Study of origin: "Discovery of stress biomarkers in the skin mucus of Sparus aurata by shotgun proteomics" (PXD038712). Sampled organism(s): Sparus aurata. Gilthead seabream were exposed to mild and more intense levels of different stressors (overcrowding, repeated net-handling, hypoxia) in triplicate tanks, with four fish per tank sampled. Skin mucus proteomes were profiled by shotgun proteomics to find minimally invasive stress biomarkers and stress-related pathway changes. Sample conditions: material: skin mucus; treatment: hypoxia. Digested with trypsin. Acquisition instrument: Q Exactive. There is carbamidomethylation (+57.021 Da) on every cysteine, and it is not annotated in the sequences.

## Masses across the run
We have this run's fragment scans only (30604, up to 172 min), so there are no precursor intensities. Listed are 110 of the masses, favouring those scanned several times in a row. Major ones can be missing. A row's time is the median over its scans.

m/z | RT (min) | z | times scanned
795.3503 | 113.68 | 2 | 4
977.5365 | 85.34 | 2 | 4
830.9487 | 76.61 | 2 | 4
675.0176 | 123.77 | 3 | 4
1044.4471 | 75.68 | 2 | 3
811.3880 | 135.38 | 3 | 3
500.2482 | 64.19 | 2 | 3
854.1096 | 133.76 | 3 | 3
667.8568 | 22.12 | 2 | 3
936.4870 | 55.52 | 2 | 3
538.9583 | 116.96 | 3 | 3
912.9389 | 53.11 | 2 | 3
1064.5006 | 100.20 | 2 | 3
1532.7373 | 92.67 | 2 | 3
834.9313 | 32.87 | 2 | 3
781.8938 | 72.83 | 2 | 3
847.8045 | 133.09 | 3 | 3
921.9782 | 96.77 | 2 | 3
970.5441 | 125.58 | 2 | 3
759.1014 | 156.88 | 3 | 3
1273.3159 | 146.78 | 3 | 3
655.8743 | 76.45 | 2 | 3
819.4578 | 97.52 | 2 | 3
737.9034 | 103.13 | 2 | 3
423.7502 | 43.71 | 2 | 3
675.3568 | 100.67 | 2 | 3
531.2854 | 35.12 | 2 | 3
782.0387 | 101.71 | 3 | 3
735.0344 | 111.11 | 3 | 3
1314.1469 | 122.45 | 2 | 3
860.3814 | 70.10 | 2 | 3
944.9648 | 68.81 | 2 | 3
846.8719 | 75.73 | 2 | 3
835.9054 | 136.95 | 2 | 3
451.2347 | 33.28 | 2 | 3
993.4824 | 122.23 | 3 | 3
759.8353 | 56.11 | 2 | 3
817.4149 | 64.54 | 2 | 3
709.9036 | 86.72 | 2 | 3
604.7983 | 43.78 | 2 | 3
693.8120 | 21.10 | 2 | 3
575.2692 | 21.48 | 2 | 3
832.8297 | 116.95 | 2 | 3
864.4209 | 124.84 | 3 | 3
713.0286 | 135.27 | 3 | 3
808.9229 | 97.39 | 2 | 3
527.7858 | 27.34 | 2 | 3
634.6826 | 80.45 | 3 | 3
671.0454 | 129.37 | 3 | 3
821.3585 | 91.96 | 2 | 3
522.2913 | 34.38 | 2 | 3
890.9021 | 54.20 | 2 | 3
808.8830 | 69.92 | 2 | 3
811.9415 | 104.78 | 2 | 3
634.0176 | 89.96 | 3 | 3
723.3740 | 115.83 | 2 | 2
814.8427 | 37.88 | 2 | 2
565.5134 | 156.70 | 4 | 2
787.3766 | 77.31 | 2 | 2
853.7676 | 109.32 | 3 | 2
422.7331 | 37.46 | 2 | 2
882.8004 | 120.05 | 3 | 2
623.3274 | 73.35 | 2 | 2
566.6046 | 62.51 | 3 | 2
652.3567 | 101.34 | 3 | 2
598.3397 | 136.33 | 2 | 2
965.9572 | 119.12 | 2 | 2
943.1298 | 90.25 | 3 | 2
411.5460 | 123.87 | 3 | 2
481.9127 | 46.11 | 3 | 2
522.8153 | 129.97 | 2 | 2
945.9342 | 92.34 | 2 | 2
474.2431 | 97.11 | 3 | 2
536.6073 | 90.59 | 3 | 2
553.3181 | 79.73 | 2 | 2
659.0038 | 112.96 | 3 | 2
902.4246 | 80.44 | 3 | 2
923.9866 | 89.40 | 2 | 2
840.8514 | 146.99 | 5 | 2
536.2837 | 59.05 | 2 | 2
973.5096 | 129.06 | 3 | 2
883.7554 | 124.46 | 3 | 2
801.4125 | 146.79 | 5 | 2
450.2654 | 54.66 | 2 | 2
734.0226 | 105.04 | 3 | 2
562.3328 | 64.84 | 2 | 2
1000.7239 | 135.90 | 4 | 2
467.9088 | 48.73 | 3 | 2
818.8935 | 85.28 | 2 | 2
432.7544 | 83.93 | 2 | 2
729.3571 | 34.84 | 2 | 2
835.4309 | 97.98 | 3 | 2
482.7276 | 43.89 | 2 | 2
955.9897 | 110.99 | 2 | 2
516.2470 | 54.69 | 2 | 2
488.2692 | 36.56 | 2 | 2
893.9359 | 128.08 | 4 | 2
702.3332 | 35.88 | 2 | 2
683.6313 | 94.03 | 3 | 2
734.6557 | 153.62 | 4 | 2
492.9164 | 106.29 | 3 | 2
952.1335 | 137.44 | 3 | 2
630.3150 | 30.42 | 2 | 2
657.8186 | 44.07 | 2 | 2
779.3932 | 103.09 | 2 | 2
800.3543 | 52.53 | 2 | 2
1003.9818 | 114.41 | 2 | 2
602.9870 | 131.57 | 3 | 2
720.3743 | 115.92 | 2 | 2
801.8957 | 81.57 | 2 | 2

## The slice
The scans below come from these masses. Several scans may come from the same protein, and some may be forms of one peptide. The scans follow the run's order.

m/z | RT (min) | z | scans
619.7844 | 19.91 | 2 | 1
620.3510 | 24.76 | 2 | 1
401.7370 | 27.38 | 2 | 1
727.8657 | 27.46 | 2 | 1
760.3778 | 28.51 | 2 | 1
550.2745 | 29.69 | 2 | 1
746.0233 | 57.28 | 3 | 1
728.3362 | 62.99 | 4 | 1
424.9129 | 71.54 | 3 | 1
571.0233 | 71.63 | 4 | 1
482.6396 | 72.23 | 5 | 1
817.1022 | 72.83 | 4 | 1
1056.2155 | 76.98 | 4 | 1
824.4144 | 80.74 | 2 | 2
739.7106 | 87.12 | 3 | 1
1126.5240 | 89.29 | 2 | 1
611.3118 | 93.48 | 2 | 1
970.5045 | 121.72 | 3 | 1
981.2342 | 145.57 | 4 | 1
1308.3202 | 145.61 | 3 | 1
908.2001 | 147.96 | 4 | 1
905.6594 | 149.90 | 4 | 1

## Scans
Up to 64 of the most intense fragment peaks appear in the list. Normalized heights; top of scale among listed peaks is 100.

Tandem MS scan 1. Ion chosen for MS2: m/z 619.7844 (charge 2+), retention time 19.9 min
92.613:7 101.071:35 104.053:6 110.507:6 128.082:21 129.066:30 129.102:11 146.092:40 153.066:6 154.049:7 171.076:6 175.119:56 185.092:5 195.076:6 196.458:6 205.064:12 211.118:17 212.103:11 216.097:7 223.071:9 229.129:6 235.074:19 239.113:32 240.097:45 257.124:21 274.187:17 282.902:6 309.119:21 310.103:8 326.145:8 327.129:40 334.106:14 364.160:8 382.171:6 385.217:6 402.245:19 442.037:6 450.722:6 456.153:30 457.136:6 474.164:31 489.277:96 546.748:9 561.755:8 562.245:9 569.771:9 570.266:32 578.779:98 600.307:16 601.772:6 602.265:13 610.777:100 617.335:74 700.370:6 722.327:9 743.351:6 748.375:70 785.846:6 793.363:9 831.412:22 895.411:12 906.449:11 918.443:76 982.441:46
Likeliest peptide: QQSM[+15.9949]MQSQVR (confidence 0.99)
Protein: LIM and SH3 domain protein 1 (LASP1, A0A671W8L0)
Ions assigned: 175.119: y(1), 274.187: y(2), 402.245: y(3), 489.277: y(4), 617.335: y(5), 748.375: y(6), 895.411: y(7), 982.441: y(8), 257.124: b(2), 385.217: y(3)-NH3, 600.307: y(5)-NH3, 831.412: y(7)-CH4SO, 918.443: y(8)-CH4SO, 546.748: y(9)-H2O 2+, 239.113: b(2)-H2O, 240.097: b(2)-NH3, 326.145: b(3)-H2O, 327.129: b(3)-NH3, 474.164: b(4)-NH3, 101.071: a(1), 229.129: a(2), 610.777: p-H2O 2+, 216.097: QS internal, 235.074: SM[+15.9949] internal, 104.053: immonium M

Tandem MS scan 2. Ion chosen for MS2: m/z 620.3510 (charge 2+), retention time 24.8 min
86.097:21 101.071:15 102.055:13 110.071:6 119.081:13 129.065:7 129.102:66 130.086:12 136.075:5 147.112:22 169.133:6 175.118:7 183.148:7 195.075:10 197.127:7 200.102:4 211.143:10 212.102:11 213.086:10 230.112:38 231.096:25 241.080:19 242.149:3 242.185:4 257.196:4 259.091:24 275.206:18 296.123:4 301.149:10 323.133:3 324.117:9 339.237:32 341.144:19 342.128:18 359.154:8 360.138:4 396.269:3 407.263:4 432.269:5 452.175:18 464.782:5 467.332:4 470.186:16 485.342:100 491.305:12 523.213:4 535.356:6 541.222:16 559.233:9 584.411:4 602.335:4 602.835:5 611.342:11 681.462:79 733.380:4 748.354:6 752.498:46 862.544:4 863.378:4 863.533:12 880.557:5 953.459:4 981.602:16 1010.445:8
Likeliest peptide: EETQAPVPLKK (confidence 0.99)
Protein: SERPINE1 mRNA binding protein 1a (SERBP1, A0A671W122)
Ions assigned: 147.112: y(1), 275.206: y(2), 485.342: y(4), 584.411: y(5), 681.462: y(6), 752.498: y(7), 880.557: y(8), 981.602: y(9), 491.305: y(9) 2+, 259.091: b(2), 360.138: b(3), 559.233: b(5), 129.102: y(1)-H2O, 130.086: y(1)-NH3, 257.196: y(2)-H2O, 467.332: y(4)-H2O, 863.533: y(8)-NH3, 432.269: y(8)-NH3 2+, 241.080: b(2)-H2O, 342.128: b(3)-H2O, 470.186: b(4)-H2O, 541.222: b(5)-H2O, 102.055: a(1), 231.096: a(2), 611.342: p-H2O 2+, 169.133: PV-CO internal, 183.148: PL-CO internal, 197.127: PV internal, 200.102: QA internal, 211.143: PL internal, 212.102: TQ-H2O internal, 230.112: TQ internal, 242.185: LK internal, 301.149: TQA internal, 339.237: PLK internal, 341.144: ETQ-H2O internal, 359.154: ETQ internal, 407.263: PVPL internal, 535.356: PVPLK internal, 86.097: immonium L/I, 101.071: immonium Q

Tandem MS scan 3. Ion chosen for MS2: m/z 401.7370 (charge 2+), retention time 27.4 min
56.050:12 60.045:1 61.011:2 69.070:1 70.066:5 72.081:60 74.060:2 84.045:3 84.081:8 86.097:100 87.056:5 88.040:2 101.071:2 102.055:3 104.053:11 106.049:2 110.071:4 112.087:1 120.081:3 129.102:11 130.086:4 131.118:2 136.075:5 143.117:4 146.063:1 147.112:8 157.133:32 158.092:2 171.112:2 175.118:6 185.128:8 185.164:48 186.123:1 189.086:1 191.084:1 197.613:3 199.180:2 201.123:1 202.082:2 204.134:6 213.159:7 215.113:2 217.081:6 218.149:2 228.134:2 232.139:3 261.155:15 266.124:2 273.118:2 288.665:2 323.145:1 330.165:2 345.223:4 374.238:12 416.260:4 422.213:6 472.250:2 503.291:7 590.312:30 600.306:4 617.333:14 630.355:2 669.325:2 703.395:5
Likeliest peptide: VISELGGK (confidence 0.99)
Protein: Large ribosomal subunit protein P2 (LOC115579752, A0A671TSZ7)
Ions assigned: 147.112: y(1), 204.134: y(2), 261.155: y(3), 374.238: y(4), 590.312: y(6), 703.395: y(7), 213.159: b(2), 129.102: y(1)-H2O, 130.086: y(1)-NH3, 186.123: y(2)-H2O, 185.164: a(2), 143.117: LG-CO internal, 171.112: LG internal, 189.086: SE-CO internal, 201.123: IS internal, 217.081: SE internal, 228.134: LGG internal, 330.165: ISE internal, 60.045: immonium S, 72.081: immonium V, 84.045: immonium E-H2O, 84.081: immonium K-NH3, 86.097: immonium L/I, 102.055: immonium E

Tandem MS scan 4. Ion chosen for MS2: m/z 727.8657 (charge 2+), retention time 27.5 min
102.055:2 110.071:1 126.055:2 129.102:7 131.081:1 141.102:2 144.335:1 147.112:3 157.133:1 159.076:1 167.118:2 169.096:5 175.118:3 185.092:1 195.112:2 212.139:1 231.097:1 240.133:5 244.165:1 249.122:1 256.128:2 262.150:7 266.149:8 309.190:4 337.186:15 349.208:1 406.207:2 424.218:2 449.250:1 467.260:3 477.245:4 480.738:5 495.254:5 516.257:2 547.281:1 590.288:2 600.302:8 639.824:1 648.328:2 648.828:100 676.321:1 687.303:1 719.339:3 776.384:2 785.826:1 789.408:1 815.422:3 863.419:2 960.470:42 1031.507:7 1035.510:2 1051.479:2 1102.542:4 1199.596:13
Likeliest peptide: SAPPAAPSGATGVESR (confidence 0.99)
Protein: Coiled-coil and C2 domain-containing protein 1B (CC2D1A, A0A671TIV2)
Ions assigned: 175.118: y(1), 262.150: y(2), 547.281: y(5), 648.328: y(6), 776.384: y(8), 863.419: y(9), 960.470: y(10), 480.738: y(10) 2+, 1031.507: y(11), 516.257: y(11) 2+, 1102.542: y(12), 1199.596: y(13), 600.302: y(13) 2+, 648.828: y(14) 2+, 159.076: b(2), 256.128: b(3), 424.218: b(5), 495.254: b(6), 639.824: y(14)-H2O 2+, 406.207: b(5)-H2O, 477.245: b(6)-H2O, 131.081: a(2), 467.260: a(6), 141.102: AP-CO internal, 167.118: PP-CO internal, 169.096: AP internal, 185.092: PS internal, 195.112: PP internal, 240.133: PAA internal, 266.149: APP internal, 337.186: APPA internal, 102.055: immonium E

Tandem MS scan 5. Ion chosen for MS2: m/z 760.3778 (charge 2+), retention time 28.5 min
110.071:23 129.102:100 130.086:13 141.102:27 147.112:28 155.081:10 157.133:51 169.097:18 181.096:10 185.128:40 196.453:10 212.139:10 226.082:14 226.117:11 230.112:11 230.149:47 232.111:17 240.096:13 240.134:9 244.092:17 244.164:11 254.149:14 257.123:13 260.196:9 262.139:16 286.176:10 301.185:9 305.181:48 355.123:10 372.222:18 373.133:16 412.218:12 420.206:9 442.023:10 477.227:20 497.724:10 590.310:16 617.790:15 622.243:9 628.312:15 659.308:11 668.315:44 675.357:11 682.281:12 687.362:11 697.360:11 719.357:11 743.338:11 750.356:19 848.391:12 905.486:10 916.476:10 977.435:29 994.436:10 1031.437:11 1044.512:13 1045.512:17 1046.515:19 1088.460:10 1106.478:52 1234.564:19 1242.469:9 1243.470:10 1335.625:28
Likeliest peptide: AITKEEEELGDGTK (confidence 0.99)
Protein: Uncharacterized LOC115580108 (cntf, A0A671X2V2)
Ions assigned: 147.112: y(1), 305.181: y(3), 420.206: y(4), 477.227: y(5), 590.310: y(6), 719.357: y(7), 848.391: y(8), 977.435: y(9), 1106.478: y(10), 1234.564: y(11), 617.790: y(11) 2+, 1335.625: y(12), 668.315: y(12) 2+, 185.128: b(2), 286.176: b(3), 129.102: y(1)-H2O, 130.086: y(1)-NH3, 230.149: y(2)-H2O, 1088.460: y(10)-H2O, 659.308: y(12)-H2O 2+, 157.133: a(2)

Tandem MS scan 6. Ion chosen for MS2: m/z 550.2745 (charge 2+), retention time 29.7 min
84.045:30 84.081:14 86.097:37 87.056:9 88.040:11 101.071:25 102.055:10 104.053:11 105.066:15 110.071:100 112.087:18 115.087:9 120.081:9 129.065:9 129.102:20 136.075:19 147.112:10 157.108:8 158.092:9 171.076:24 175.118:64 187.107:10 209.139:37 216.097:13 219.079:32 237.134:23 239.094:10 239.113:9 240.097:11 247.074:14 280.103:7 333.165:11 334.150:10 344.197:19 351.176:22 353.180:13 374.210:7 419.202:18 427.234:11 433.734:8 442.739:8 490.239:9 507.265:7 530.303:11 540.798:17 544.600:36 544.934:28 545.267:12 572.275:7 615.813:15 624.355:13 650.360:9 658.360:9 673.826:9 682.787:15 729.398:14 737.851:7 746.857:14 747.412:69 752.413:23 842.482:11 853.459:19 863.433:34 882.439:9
Likeliest peptide: DMTGAAQHLR (confidence 0.40)
Protein: Coiled-coil and C2 domain-containing protein 1B (CC2D1A, A0A671TIV2), if the peptide is right
Ions assigned: 175.118: y(1), 624.355: y(5), 752.413: y(7), 853.459: y(8), 427.234: y(8) 2+, 247.074: b(2), 157.108: y(1)-H2O, 158.092: y(1)-NH3, 88.040: a(1), 219.079: a(2), 84.045: immonium Q-NH3, 86.097: immonium L/I, 101.071: immonium Q, 104.053: immonium M, 110.071: immonium H, 112.087: immonium R-NH3

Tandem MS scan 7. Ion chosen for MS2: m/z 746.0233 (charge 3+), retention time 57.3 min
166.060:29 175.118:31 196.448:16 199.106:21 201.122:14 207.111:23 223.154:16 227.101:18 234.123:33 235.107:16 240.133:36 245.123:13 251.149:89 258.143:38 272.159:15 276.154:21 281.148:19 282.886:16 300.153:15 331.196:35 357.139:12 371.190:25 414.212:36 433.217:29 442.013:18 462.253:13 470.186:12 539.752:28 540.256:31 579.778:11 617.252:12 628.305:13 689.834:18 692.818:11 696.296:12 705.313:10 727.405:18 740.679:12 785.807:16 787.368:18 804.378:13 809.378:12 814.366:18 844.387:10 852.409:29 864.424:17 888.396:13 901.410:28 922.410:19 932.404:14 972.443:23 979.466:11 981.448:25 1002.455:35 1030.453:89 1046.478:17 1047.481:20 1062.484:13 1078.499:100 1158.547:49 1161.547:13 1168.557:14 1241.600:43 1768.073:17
Likeliest peptide: FERPAGEGGEKPEGGEFSVEK (confidence 0.99)
Protein: SERPINE1 mRNA binding protein 1a (SERBP1, A0A671W122)
Ions assigned: 276.154: y(2), 462.253: y(4), 852.409: y(8), 981.448: y(9), 1078.499: y(10), 539.752: y(10) 2+, 433.217: b(3), 787.368: b(7), 844.387: b(8), 901.410: b(9), 1030.453: b(10), 1158.547: b(11), 579.778: b(11) 2+, 628.305: b(12) 2+, 692.818: b(13) 2+, 814.366: b(16) 2+, 258.143: y(2)-H2O, 922.410: b(18)-H2O 2+, 972.443: b(19)-NH3 2+, 1002.455: a(10), 470.186: PEGGE internal, 617.252: PEGGEF internal, 540.256: y(10) 2+ M+1

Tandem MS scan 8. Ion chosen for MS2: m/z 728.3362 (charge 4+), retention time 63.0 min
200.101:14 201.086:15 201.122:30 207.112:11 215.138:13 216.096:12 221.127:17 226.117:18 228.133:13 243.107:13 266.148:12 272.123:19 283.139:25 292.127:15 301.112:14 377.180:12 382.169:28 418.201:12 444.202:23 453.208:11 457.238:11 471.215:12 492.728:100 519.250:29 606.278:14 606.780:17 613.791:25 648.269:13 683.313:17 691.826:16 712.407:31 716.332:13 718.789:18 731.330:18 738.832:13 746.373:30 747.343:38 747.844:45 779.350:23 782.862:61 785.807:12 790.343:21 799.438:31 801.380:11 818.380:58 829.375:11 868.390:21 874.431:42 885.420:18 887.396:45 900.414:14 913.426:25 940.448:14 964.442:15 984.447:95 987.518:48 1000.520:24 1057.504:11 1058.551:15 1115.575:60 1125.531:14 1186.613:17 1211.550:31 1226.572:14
Likeliest peptide: GGGEIPHHQPSNPGQAAYQPPAASQNYH (confidence 0.90)
Protein: LIM and SH3 domain protein 1 (LASP1, A0A671W8L0)
Ions assigned: 648.269: y(5), 790.343: y(7), 887.396: y(8), 444.202: y(8) 2+, 984.447: y(9), 492.728: y(9) 2+, 301.112: b(4), 913.426: b(9), 1211.550: b(12), 606.278: b(12) 2+, 683.313: b(14) 2+, 747.343: b(15) 2+, 782.862: b(16) 2+, 818.380: b(17) 2+, 738.832: b(15)-NH3 2+, 266.148: PPA internal, 283.139: PGQ internal, 453.208: PSNPG internal, 606.780: b(12) 2+ M+1, 747.844: b(15) 2+ M+1

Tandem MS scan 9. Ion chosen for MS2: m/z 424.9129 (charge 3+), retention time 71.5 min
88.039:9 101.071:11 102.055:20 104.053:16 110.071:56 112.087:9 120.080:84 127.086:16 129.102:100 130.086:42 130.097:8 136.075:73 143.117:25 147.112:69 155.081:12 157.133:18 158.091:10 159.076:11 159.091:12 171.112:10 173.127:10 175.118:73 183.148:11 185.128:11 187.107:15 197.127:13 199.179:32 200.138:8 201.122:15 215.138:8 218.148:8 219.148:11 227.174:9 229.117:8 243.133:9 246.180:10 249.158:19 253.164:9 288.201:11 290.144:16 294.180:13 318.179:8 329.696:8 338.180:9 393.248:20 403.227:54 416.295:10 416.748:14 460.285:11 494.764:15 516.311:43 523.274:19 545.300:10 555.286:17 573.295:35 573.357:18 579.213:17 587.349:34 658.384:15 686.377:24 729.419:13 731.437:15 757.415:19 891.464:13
Likeliest peptide: LRESSLALLDR (confidence 0.99)
Protein: Nuclear pore complex protein (NUP107, A0A671YE22)
Ions assigned: 175.118: y(1), 290.144: y(2), 403.227: y(3), 516.311: y(4), 587.349: y(5), 294.180: y(5) 2+, 573.295: b(5), 686.377: b(6), 757.415: b(7), 158.091: y(1)-NH3, 253.164: b(2)-NH3, 127.086: b(2)-NH3 2+, 555.286: b(5)-H2O, 545.300: a(5), 658.384: a(6), 729.419: a(7), 88.039: immonium D, 102.055: immonium E, 112.087: immonium R-NH3

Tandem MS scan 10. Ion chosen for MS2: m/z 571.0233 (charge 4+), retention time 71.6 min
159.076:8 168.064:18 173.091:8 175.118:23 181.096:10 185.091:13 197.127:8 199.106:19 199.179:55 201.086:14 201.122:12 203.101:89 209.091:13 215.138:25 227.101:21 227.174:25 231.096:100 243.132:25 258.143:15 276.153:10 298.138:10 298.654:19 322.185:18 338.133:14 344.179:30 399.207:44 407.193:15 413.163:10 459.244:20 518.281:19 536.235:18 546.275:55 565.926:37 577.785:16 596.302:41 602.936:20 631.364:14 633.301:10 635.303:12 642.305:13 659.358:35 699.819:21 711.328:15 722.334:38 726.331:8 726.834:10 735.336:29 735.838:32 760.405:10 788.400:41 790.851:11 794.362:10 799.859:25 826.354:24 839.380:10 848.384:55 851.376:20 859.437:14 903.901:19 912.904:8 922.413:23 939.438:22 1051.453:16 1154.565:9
Likeliest peptide: TELIEPEADESKLDDHHFR (confidence 0.99)
Protein: SERPINE1 mRNA binding protein 1a (SERBP1, A0A671W122)
Ions assigned: 175.118: y(1), 322.185: y(2), 459.244: y(3), 596.302: y(4), 298.654: y(4) 2+, 711.328: y(5), 826.354: y(6), 939.438: y(7), 1154.565: y(9), 577.785: y(9) 2+, 642.305: y(10) 2+, 699.819: y(11) 2+, 735.336: y(12) 2+, 799.859: y(13) 2+, 848.384: y(14) 2+, 565.926: y(14) 3+, 912.904: y(15) 2+, 231.096: b(2), 344.179: b(3), 922.413: y(7)-NH3, 633.301: y(10)-H2O 2+, 726.331: y(12)-H2O 2+, 790.851: y(13)-H2O 2+, 839.380: y(14)-H2O 2+, 903.901: y(15)-H2O 2+, 203.101: a(2), 173.091: EA-CO internal, 199.106: EP-CO internal, 199.179: LI-CO internal, 201.086: EA internal, 209.091: EP-H2O internal, 215.138: EL-CO internal, 227.101: EP internal, 227.174: LI internal, 243.132: EL internal, 298.138: PEA internal, 413.163: PEAD internal, 726.834: y(12)-H2O 2+ M+1, 735.838: y(12) 2+ M+1

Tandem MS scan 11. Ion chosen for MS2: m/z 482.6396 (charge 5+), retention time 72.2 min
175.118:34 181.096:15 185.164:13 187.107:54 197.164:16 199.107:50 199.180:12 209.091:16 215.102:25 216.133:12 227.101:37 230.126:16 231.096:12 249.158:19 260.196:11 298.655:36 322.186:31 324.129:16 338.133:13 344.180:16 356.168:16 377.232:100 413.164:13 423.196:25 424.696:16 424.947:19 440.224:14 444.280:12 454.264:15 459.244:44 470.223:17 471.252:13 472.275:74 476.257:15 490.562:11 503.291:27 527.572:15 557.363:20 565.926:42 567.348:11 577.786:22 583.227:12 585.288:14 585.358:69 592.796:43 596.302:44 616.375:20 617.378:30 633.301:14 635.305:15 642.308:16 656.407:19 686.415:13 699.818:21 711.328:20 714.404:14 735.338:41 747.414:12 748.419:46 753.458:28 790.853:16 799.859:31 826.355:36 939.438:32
Relative to scan 10, the neutral mass is about 128.10 Da heavier. Shared peaks include that scan's y(6), y(7), y(9) 2+, y(10) 2+, y(11) 2+, y(12) 2+, y(13) 2+ and y(14) 3+. Moved by the same mass: scan 10's b(3) to 472.275 (b(4) here).
Likeliest peptide: KTELIEPEADESKLDDHHFR (confidence 0.99)
Protein: SERPINE1 mRNA binding protein 1a (SERBP1, A0A671W122)
Ions assigned: 175.118: y(1), 322.186: y(2), 459.244: y(3), 230.126: y(3) 2+, 596.302: y(4), 298.655: y(4) 2+, 711.328: y(5), 356.168: y(5) 2+, 826.355: y(6), 939.438: y(7), 470.223: y(7) 2+, 577.786: y(9) 2+, 642.308: y(10) 2+, 699.818: y(11) 2+, 735.338: y(12) 2+, 490.562: y(12) 3+, 799.859: y(13) 2+, 565.926: y(14) 3+, 472.275: b(4), 585.358: b(5), 714.404: b(6), 633.301: y(10)-H2O 2+, 790.853: y(13)-H2O 2+, 454.264: b(4)-H2O, 567.348: b(5)-H2O, 444.280: a(4), 557.363: a(5), 199.107: EP-CO internal, 209.091: EP-H2O internal, 216.133: SK internal, 227.101: EP internal, 231.096: TE internal, 344.180: TEL internal, 413.164: PEAD internal

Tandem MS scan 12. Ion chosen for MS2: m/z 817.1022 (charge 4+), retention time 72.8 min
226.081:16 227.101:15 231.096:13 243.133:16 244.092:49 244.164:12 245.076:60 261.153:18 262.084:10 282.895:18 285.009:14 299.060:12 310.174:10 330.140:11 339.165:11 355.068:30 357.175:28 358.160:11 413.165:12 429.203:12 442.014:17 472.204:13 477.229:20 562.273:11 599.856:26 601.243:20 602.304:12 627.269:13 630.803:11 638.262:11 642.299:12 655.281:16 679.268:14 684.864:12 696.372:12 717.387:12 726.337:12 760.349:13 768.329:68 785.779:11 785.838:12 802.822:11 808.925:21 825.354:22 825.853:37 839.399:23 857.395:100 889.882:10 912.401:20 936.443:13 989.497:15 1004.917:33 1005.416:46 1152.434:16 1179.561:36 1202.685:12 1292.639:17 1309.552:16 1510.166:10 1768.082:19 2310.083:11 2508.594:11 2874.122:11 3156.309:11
Likeliest peptide: DELNELDQSNVTEENPEGEEHPPADSENK (confidence 0.90)
Protein: SERPINE1 mRNA binding protein 1a (SERBP1, A0A671W122)
Ions assigned: 261.153: y(2), 477.229: y(4), 760.349: y(7), 857.395: y(8), 429.203: y(8) 2+, 1309.552: y(12), 655.281: y(12) 2+, 768.329: y(14) 2+, 825.354: y(15) 2+, 889.882: y(16) 2+, 1004.917: y(18) 2+, 245.076: b(2), 358.160: b(3), 472.204: b(4), 601.243: b(5), 839.399: y(8)-H2O, 330.140: QSN internal, 339.165: ELN-H2O internal, 357.175: ELN internal, 413.165: PEGE internal, 679.268: PEGEEH internal, 825.853: y(15) 2+ M+1, 1005.416: y(18) 2+ M+1

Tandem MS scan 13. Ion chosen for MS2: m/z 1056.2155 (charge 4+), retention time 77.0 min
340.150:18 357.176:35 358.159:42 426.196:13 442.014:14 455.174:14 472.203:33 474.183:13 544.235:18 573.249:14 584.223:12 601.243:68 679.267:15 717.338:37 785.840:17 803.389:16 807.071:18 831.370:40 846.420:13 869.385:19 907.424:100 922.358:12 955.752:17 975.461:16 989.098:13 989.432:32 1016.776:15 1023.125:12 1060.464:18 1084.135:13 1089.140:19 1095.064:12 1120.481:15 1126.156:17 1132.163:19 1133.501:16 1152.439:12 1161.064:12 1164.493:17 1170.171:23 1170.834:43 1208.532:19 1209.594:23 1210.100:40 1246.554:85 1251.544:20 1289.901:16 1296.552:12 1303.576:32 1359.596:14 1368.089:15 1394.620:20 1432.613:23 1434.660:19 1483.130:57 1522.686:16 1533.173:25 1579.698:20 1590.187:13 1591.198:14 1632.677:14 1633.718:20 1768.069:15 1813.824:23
Relative to scan 12, the neutral mass is about 956.45 Da heavier. Recurring here: scan 12's b(3), b(4) and b(5). Shifted by that mass, divided by the ion's charge: scan 12's y(8) to 1813.824 (y(16) here), y(8) 2+ to 907.424 (y(16) 2+ here), y(12) 2+ to 1133.501 (y(20) 2+ here), y(14) 2+ to 1246.554 (y(22) 2+ here), y(15) 2+ to 1303.576 (y(23) 2+ here).
Likeliest peptide: DELNELDQSNVTEENPEGEEHPPADSENKENEVEEVK (confidence 0.90)
Protein: SERPINE1 mRNA binding protein 1a (SERBP1, A0A671W122)
Ions assigned: 846.420: y(7), 975.461: y(8), 717.338: y(12) 2+, 1813.824: y(16), 907.424: y(16) 2+, 1133.501: y(20) 2+, 1246.554: y(22) 2+, 831.370: y(22) 3+, 1303.576: y(23) 2+, 869.385: y(23) 3+, 1368.089: y(24) 2+, 1432.613: y(25) 2+, 1483.130: y(26) 2+, 989.098: y(26) 3+, 1089.140: y(29) 3+, 1170.171: y(31) 3+, 358.159: b(3), 472.203: b(4), 601.243: b(5), 1126.156: b(30) 3+, 1359.596: y(24)-NH3 2+, 340.150: b(3)-H2O, 455.174: b(4)-NH3, 584.223: b(5)-NH3, 573.249: a(5), 357.176: ELN internal, 474.183: TEEN internal, 679.267: PEGEEH internal, 989.432: y(26) 3+ M+1

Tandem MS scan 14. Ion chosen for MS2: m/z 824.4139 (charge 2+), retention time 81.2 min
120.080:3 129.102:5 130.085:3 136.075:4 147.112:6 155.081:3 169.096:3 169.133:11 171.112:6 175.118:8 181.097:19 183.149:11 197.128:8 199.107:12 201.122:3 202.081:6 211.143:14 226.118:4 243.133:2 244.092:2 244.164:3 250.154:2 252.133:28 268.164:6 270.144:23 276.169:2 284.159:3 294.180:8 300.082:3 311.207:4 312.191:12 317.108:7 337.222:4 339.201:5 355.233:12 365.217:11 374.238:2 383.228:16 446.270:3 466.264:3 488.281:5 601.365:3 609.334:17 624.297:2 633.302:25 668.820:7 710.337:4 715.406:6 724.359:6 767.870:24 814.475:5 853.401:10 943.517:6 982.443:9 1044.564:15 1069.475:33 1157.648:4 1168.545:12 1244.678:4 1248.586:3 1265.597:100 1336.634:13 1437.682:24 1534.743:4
Likeliest peptide: IPTAPVSEEDYSLAR (confidence 0.99)
Protein: Coiled-coil and C2 domain-containing protein 1B (CC2D1A, A0A671TIV2)
Ions assigned: 175.118: y(1), 446.270: y(4), 609.334: y(5), 724.359: y(6), 853.401: y(7), 982.443: y(8), 1069.475: y(9), 1168.545: y(10), 1265.597: y(11), 633.302: y(11) 2+, 1336.634: y(12), 668.820: y(12) 2+, 1437.682: y(13), 1534.743: y(14), 767.870: y(14) 2+, 211.143: b(2), 312.191: b(3), 383.228: b(4), 624.297: y(11)-H2O 2+, 710.337: y(13)-H2O 2+, 294.180: b(3)-H2O, 365.217: b(4)-H2O, 183.149: a(2), 355.233: a(4), 169.096: AP internal, 169.133: PV-CO internal, 171.112: PT-CO internal, 181.097: PT-H2O internal, 197.128: PV internal, 199.107: PT internal, 201.122: SL internal, 252.133: PTA-H2O internal, 268.164: APV internal, 270.144: PTA internal, 284.159: PVS internal, 466.264: PTAPV internal, 136.075: immonium Y

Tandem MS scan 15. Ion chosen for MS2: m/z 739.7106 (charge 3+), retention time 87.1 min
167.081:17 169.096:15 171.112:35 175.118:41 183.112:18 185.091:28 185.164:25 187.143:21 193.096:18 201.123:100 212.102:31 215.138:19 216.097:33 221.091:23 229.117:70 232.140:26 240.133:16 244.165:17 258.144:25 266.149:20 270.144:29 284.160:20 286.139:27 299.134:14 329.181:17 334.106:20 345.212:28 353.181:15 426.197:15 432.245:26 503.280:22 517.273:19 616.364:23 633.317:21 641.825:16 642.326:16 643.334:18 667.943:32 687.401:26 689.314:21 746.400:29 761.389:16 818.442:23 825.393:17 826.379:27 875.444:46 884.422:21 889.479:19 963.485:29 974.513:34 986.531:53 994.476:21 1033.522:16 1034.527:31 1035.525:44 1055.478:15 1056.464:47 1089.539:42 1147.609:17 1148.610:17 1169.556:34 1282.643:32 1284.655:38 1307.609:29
Likeliest peptide: SSLSSPSVSTPNSPAMALASPTK (confidence 0.90)
Protein: Niban apoptosis regulator 1a (niban1a, A0A671URX7)
Ions assigned: 345.212: y(3), 432.245: y(4), 503.280: y(5), 616.364: y(6), 687.401: y(7), 818.442: y(8), 889.479: y(9), 986.531: y(10), 1284.655: y(13), 270.144: b(3)-H2O

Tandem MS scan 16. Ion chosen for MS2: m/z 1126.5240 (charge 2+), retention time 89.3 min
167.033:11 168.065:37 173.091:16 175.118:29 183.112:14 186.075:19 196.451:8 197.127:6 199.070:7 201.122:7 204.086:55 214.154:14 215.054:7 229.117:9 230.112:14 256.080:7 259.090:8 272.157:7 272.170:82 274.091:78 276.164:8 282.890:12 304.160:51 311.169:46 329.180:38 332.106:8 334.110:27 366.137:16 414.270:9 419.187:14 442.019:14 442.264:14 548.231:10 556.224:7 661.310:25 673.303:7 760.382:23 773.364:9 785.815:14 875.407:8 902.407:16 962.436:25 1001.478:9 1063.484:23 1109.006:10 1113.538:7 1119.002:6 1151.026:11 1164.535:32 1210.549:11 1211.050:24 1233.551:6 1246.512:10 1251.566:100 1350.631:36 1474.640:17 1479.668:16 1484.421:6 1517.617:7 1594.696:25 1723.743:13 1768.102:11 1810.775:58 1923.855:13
Likeliest peptide: VTQISEDEVSTTSDVLEDER (confidence 0.99)
Protein: Niban apoptosis regulator 1a (niban1a, A0A671URX7)
Ions assigned: 175.118: y(1), 304.160: y(2), 419.187: y(3), 548.231: y(4), 661.310: y(5), 760.382: y(6), 875.407: y(7), 962.436: y(8), 1063.484: y(9), 1164.535: y(10), 1251.566: y(11), 1350.631: y(12), 1479.668: y(13), 1594.696: y(14), 1723.743: y(15), 1810.775: y(16), 1923.855: y(17), 201.122: b(2), 329.180: b(3), 442.264: b(4), 773.364: b(7), 902.407: b(8), 1001.478: b(9), 1233.551: y(11)-H2O, 183.112: b(2)-H2O, 311.169: b(3)-H2O, 1474.640: b(14)-H2O, 414.270: a(4), 229.117: EV internal, 230.112: TQ internal, 332.106: SED internal

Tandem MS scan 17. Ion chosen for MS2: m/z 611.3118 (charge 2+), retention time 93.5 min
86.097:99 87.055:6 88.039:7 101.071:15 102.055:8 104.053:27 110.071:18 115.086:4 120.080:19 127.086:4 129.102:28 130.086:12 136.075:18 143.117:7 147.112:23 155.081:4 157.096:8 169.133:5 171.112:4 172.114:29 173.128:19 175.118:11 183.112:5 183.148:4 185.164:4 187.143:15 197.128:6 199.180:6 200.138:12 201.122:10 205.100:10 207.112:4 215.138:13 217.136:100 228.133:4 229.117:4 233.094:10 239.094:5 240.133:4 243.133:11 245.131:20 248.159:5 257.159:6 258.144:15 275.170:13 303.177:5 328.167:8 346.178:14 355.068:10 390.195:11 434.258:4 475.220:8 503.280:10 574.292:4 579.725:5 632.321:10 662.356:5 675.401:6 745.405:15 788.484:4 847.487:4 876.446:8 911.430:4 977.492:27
Likeliest peptide: MITMLEIDQK (confidence 0.99)
Protein: Spermine synthase (SMS, A0A671TST9)
Ions assigned: 147.112: y(1), 275.170: y(2), 390.195: y(3), 503.280: y(4), 632.321: y(5), 745.405: y(6), 876.446: y(7), 977.492: y(8), 245.131: b(2), 346.178: b(3), 129.102: y(1)-H2O, 130.086: y(1)-NH3, 257.159: y(2)-H2O, 258.144: y(2)-NH3, 328.167: b(3)-H2O, 217.136: a(2), 187.143: IT-CO internal, 197.128: IT-H2O internal, 201.122: ID-CO internal, 205.100: TM-CO internal, 215.138: IT internal, 229.117: ID internal, 233.094: TM internal, 243.133: LE internal, 475.220: TMLE internal, 86.097: immonium L/I, 88.039: immonium D, 101.071: immonium Q, 102.055: immonium E, 104.053: immonium M

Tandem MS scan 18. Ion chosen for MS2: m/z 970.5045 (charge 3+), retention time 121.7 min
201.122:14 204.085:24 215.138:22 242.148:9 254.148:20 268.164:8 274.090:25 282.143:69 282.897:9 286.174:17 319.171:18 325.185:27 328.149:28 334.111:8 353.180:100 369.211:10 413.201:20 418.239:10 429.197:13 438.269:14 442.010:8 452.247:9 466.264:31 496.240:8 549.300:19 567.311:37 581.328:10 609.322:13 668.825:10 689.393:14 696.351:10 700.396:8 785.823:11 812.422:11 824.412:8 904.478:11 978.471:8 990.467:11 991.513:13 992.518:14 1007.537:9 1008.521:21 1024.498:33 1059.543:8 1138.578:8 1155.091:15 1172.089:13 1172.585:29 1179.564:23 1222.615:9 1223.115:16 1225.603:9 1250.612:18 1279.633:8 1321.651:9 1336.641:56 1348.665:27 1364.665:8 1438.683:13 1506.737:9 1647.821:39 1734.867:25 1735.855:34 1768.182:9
Likeliest peptide: [-17.0265]-QAVAITPETPAISPLTPSQPDAQHSELK (confidence 0.90)
Protein: Coiled-coil and C2 domain-containing protein 1B (CC2D1A, A0A671TIV2)
Ions assigned: 812.422: y(7), 1024.498: y(9), 1336.641: y(12), 668.825: y(12) 2+, 1647.821: y(15), 824.412: y(15) 2+, 1734.867: y(16), 1008.521: y(19) 2+, 1172.089: y(22) 2+, 1222.615: y(23) 2+, 282.143: b(3), 353.180: b(4), 466.264: b(5), 567.311: b(6), 991.513: b(10), 549.300: b(6)-H2O, 254.148: a(3), 325.185: a(4), 438.269: a(5), 201.122: IS internal, 215.138: IT internal, 242.148: AVA internal, 268.164: AIT-H2O internal, 286.174: AIT internal, 328.149: TPE internal, 369.211: PAIS internal, 429.197: TPET internal, 496.240: PETPA internal, 609.322: PETPAI internal, 992.518: b(10) M+1, 1172.585: y(22) 2+ M+1, 1223.115: y(23) 2+ M+1

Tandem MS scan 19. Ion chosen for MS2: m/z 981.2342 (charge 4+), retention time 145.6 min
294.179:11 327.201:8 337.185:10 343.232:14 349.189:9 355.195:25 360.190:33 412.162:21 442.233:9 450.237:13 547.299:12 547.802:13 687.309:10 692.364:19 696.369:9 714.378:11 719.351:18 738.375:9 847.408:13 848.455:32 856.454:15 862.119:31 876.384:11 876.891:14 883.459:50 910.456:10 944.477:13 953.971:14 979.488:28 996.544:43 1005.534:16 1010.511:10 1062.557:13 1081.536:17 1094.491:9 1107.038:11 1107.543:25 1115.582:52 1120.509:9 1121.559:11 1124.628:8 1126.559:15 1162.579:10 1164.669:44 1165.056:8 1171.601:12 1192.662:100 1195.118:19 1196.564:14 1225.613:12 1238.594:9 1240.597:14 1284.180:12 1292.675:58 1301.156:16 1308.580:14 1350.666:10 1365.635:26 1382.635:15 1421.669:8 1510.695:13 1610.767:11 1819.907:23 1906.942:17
Likeliest peptide: AGRPVSLSDLPVPPGCPPLQGSEGGQQNFMGVLETAMK (confidence 0.90)
Protein: Coiled-coil and C2 domain-containing protein 1B (CC2D1A, A0A671TIV2)
Ions assigned: 349.189: y(3), 450.237: y(4), 692.364: y(6), 848.455: y(8), 979.488: y(9), 1126.559: y(10), 1240.597: y(11), 1610.767: y(15), 1365.635: y(26) 2+, 883.459: b(9), 442.233: b(9) 2+, 996.544: b(10), 547.299: b(11) 2+, 1192.662: b(12), 1308.580: y(25)-NH3 2+, 1164.669: a(12), 294.179: PVP internal, 412.162: PPGC internal, 547.802: b(11) 2+ M+1

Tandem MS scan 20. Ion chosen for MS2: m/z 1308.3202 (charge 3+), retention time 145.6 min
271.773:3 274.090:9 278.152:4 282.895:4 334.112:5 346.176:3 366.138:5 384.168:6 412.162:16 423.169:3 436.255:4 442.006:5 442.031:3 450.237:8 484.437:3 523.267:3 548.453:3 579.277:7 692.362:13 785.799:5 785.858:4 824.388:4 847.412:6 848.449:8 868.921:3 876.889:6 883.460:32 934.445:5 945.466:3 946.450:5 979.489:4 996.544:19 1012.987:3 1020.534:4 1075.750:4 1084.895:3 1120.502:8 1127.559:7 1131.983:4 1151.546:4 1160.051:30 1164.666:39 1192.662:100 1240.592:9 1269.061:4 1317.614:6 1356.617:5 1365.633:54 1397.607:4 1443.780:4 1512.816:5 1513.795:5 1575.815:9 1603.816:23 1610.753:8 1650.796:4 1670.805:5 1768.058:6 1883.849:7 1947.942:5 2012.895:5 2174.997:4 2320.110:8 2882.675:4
Likeliest peptide: AGRPVSLSDLPVPPGCPPLQGSEGGQQNFMGVLETAMK with an M+1 precursor (confidence 0.90)
Protein: Coiled-coil and C2 domain-containing protein 1B (CC2D1A, A0A671TIV2)
Ions assigned: 278.152: y(2), 450.237: y(4), 579.277: y(5), 692.362: y(6), 848.449: y(8), 979.489: y(9), 1240.592: y(11), 1610.753: y(15), 1883.849: y(18), 1160.051: y(22) 2+, 1365.633: y(26) 2+, 883.460: b(9), 996.544: b(10), 1192.662: b(12), 1443.780: b(15), 1603.816: b(16), 1151.546: y(22)-NH3 2+, 1356.617: y(26)-H2O 2+, 1164.666: a(12), 1575.815: a(16), 412.162: PPGC internal, 436.255: PPLQ internal

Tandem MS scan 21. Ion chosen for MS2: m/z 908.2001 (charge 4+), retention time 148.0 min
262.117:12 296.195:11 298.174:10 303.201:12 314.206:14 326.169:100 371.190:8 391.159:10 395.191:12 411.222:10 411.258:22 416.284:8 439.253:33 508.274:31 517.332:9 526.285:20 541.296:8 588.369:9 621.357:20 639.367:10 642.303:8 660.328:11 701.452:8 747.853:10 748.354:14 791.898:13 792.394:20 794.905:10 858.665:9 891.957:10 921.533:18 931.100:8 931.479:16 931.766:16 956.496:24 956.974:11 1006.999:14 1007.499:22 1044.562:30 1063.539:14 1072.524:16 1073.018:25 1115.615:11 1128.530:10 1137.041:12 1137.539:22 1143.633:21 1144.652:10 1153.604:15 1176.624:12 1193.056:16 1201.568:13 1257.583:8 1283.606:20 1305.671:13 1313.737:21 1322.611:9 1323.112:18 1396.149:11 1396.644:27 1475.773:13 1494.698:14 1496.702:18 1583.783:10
Likeliest peptide: TVPDLLSIFNEQEMTETVHDTNGHGYLATLVGK (confidence 0.99)
Protein: Spermine synthase (SMS, A0A671TST9)
Ions assigned: 303.201: y(3), 416.284: y(4), 517.332: y(5), 588.369: y(6), 701.452: y(7), 921.533: y(9), 1115.615: y(11), 791.898: y(15) 2+, 891.957: y(17) 2+, 1006.999: y(19) 2+, 1072.524: y(20) 2+, 1137.041: y(21) 2+, 1322.611: y(24) 2+, 1396.149: y(25) 2+, 931.100: y(25) 3+, 298.174: b(3), 526.285: b(5), 639.367: b(6), 1128.530: y(21)-NH3 2+, 395.191: b(4)-H2O, 508.274: b(5)-H2O, 621.357: b(6)-H2O, 296.195: LLS-H2O internal, 314.206: LLS internal, 326.169: PDL internal, 391.159: FNE internal, 439.253: PDLL internal, 792.394: y(15) 2+ M+1, 1007.499: y(19) 2+ M+1, 1073.018: y(20) 2+ M+1, 1137.539: y(21) 2+ M+1, 1323.112: y(24) 2+ M+1, 1396.644: y(25) 2+ M+1

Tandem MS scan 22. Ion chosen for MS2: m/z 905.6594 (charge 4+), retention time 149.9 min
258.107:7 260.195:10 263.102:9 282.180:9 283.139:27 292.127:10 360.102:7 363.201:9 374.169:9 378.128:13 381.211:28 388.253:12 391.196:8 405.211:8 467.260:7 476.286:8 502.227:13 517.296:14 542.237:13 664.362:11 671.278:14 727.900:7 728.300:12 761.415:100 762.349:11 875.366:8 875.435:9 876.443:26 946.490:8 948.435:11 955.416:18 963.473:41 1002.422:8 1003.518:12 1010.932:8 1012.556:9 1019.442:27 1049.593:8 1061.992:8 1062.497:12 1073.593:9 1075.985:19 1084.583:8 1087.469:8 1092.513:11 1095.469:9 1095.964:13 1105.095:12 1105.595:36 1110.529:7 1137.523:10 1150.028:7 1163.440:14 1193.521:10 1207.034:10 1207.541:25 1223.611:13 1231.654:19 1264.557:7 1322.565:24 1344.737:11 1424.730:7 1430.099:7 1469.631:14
Likeliest peptide: PGQMQEGFGCAITNRFDQLFDDESDPFEQLK (confidence 0.99)
Protein: SERPINE1 mRNA binding protein 1a (SERBP1, A0A671W122)
Ions assigned: 260.195: y(2), 388.253: y(3), 517.296: y(4), 664.362: y(5), 761.415: y(6), 381.211: y(6) 2+, 876.443: y(7), 963.473: y(8), 1092.513: y(9), 1207.541: y(10), 1322.565: y(11), 1469.631: y(12), 283.139: b(3), 542.237: b(5), 671.278: b(6), 728.300: b(7), 875.366: b(8), 955.416: b(17) 2+, 1019.442: b(18) 2+, 1075.985: b(19) 2+, 1207.034: b(21) 2+, 1430.099: b(25) 2+, 1010.932: b(18)-NH3 2+, 258.107: QE internal, 263.102: FD internal, 360.102: DDE internal, 374.169: PFE internal, 378.128: FDD internal, 502.227: PFEQ internal

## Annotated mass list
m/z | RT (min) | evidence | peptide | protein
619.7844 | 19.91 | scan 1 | QQSM[+15.9949]MQSQVR | LASP1
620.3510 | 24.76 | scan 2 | EETQAPVPLKK | SERBP1
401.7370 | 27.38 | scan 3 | VISELGGK | Large ribosomal subunit protein P2 (A0A671TSZ7)
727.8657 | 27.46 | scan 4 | SAPPAAPSGATGVESR | CC2D1A
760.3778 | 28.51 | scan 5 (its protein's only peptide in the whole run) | AITKEEEELGDGTK | cntf (rests on one peptide)
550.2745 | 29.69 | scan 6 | DMTGAAQHLR (only a guess) | CC2D1A, if the peptide is right
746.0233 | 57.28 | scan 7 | FERPAGEGGEKPEGGEFSVEK | SERBP1
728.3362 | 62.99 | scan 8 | GGGEIPHHQPSNPGQAAYQPPAASQNYH | LASP1
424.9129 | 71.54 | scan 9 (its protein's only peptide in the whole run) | LRESSLALLDR | NUP107 (rests on one peptide)
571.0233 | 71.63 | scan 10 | TELIEPEADESKLDDHHFR | SERBP1
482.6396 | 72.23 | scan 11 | KTELIEPEADESKLDDHHFR | SERBP1
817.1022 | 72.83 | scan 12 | DELNELDQSNVTEENPEGEEHPPADSENK | SERBP1
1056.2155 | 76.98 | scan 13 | DELNELDQSNVTEENPEGEEHPPADSENKENEVEEVK | SERBP1
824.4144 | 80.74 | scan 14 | IPTAPVSEEDYSLAR | CC2D1A
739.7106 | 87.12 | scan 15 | SSLSSPSVSTPNSPAMALASPTK | niban1a
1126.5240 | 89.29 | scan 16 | VTQISEDEVSTTSDVLEDER | niban1a
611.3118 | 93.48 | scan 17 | MITMLEIDQK | SMS
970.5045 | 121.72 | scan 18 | [-17.0265]-QAVAITPETPAISPLTPSQPDAQHSELK | CC2D1A
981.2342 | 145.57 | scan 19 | AGRPVSLSDLPVPPGCPPLQGSEGGQQNFMGVLETAMK | CC2D1A
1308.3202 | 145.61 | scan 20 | AGRPVSLSDLPVPPGCPPLQGSEGGQQNFMGVLETAMK with an M+1 precursor | CC2D1A
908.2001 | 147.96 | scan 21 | TVPDLLSIFNEQEMTETVHDTNGHGYLATLVGK | SMS
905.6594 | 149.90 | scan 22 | PGQMQEGFGCAITNRFDQLFDDESDPFEQLK | SERBP1

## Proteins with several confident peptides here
- Scans 1 and 8: 2 peptides of LIM and SH3 domain protein 1 (LASP1, A0A671W8L0). These scans cover residues 76-85 and 131-158 of its 235 residues.
- Scans 2, 7, 10, 11, 12, 13 and 22: 7 peptides of SERPINE1 mRNA binding protein 1a (SERBP1, A0A671W122). These scans cover residues 2-32, 74-84, 127-147, 216-252 and 303-322 of its 406 residues.
- Scans 4, 14, 18, 19 and 20: 4 peptides of Coiled-coil and C2 domain-containing protein 1B (CC2D1A, A0A671TIV2). These scans cover residues 135-150, 263-290, 435-472 and 581-595 of its 995 residues. Scan 6 may belong here too.
- Scans 15 and 16: 2 peptides of Niban apoptosis regulator 1a (niban1a, A0A671URX7). These scans cover residues 578-600 and 857-876 of its 981 residues.
- Scans 17 and 21: 2 peptides of Spermine synthase (SMS, A0A671TST9). These scans cover residues 21-53 and 212-221 of its 360 residues.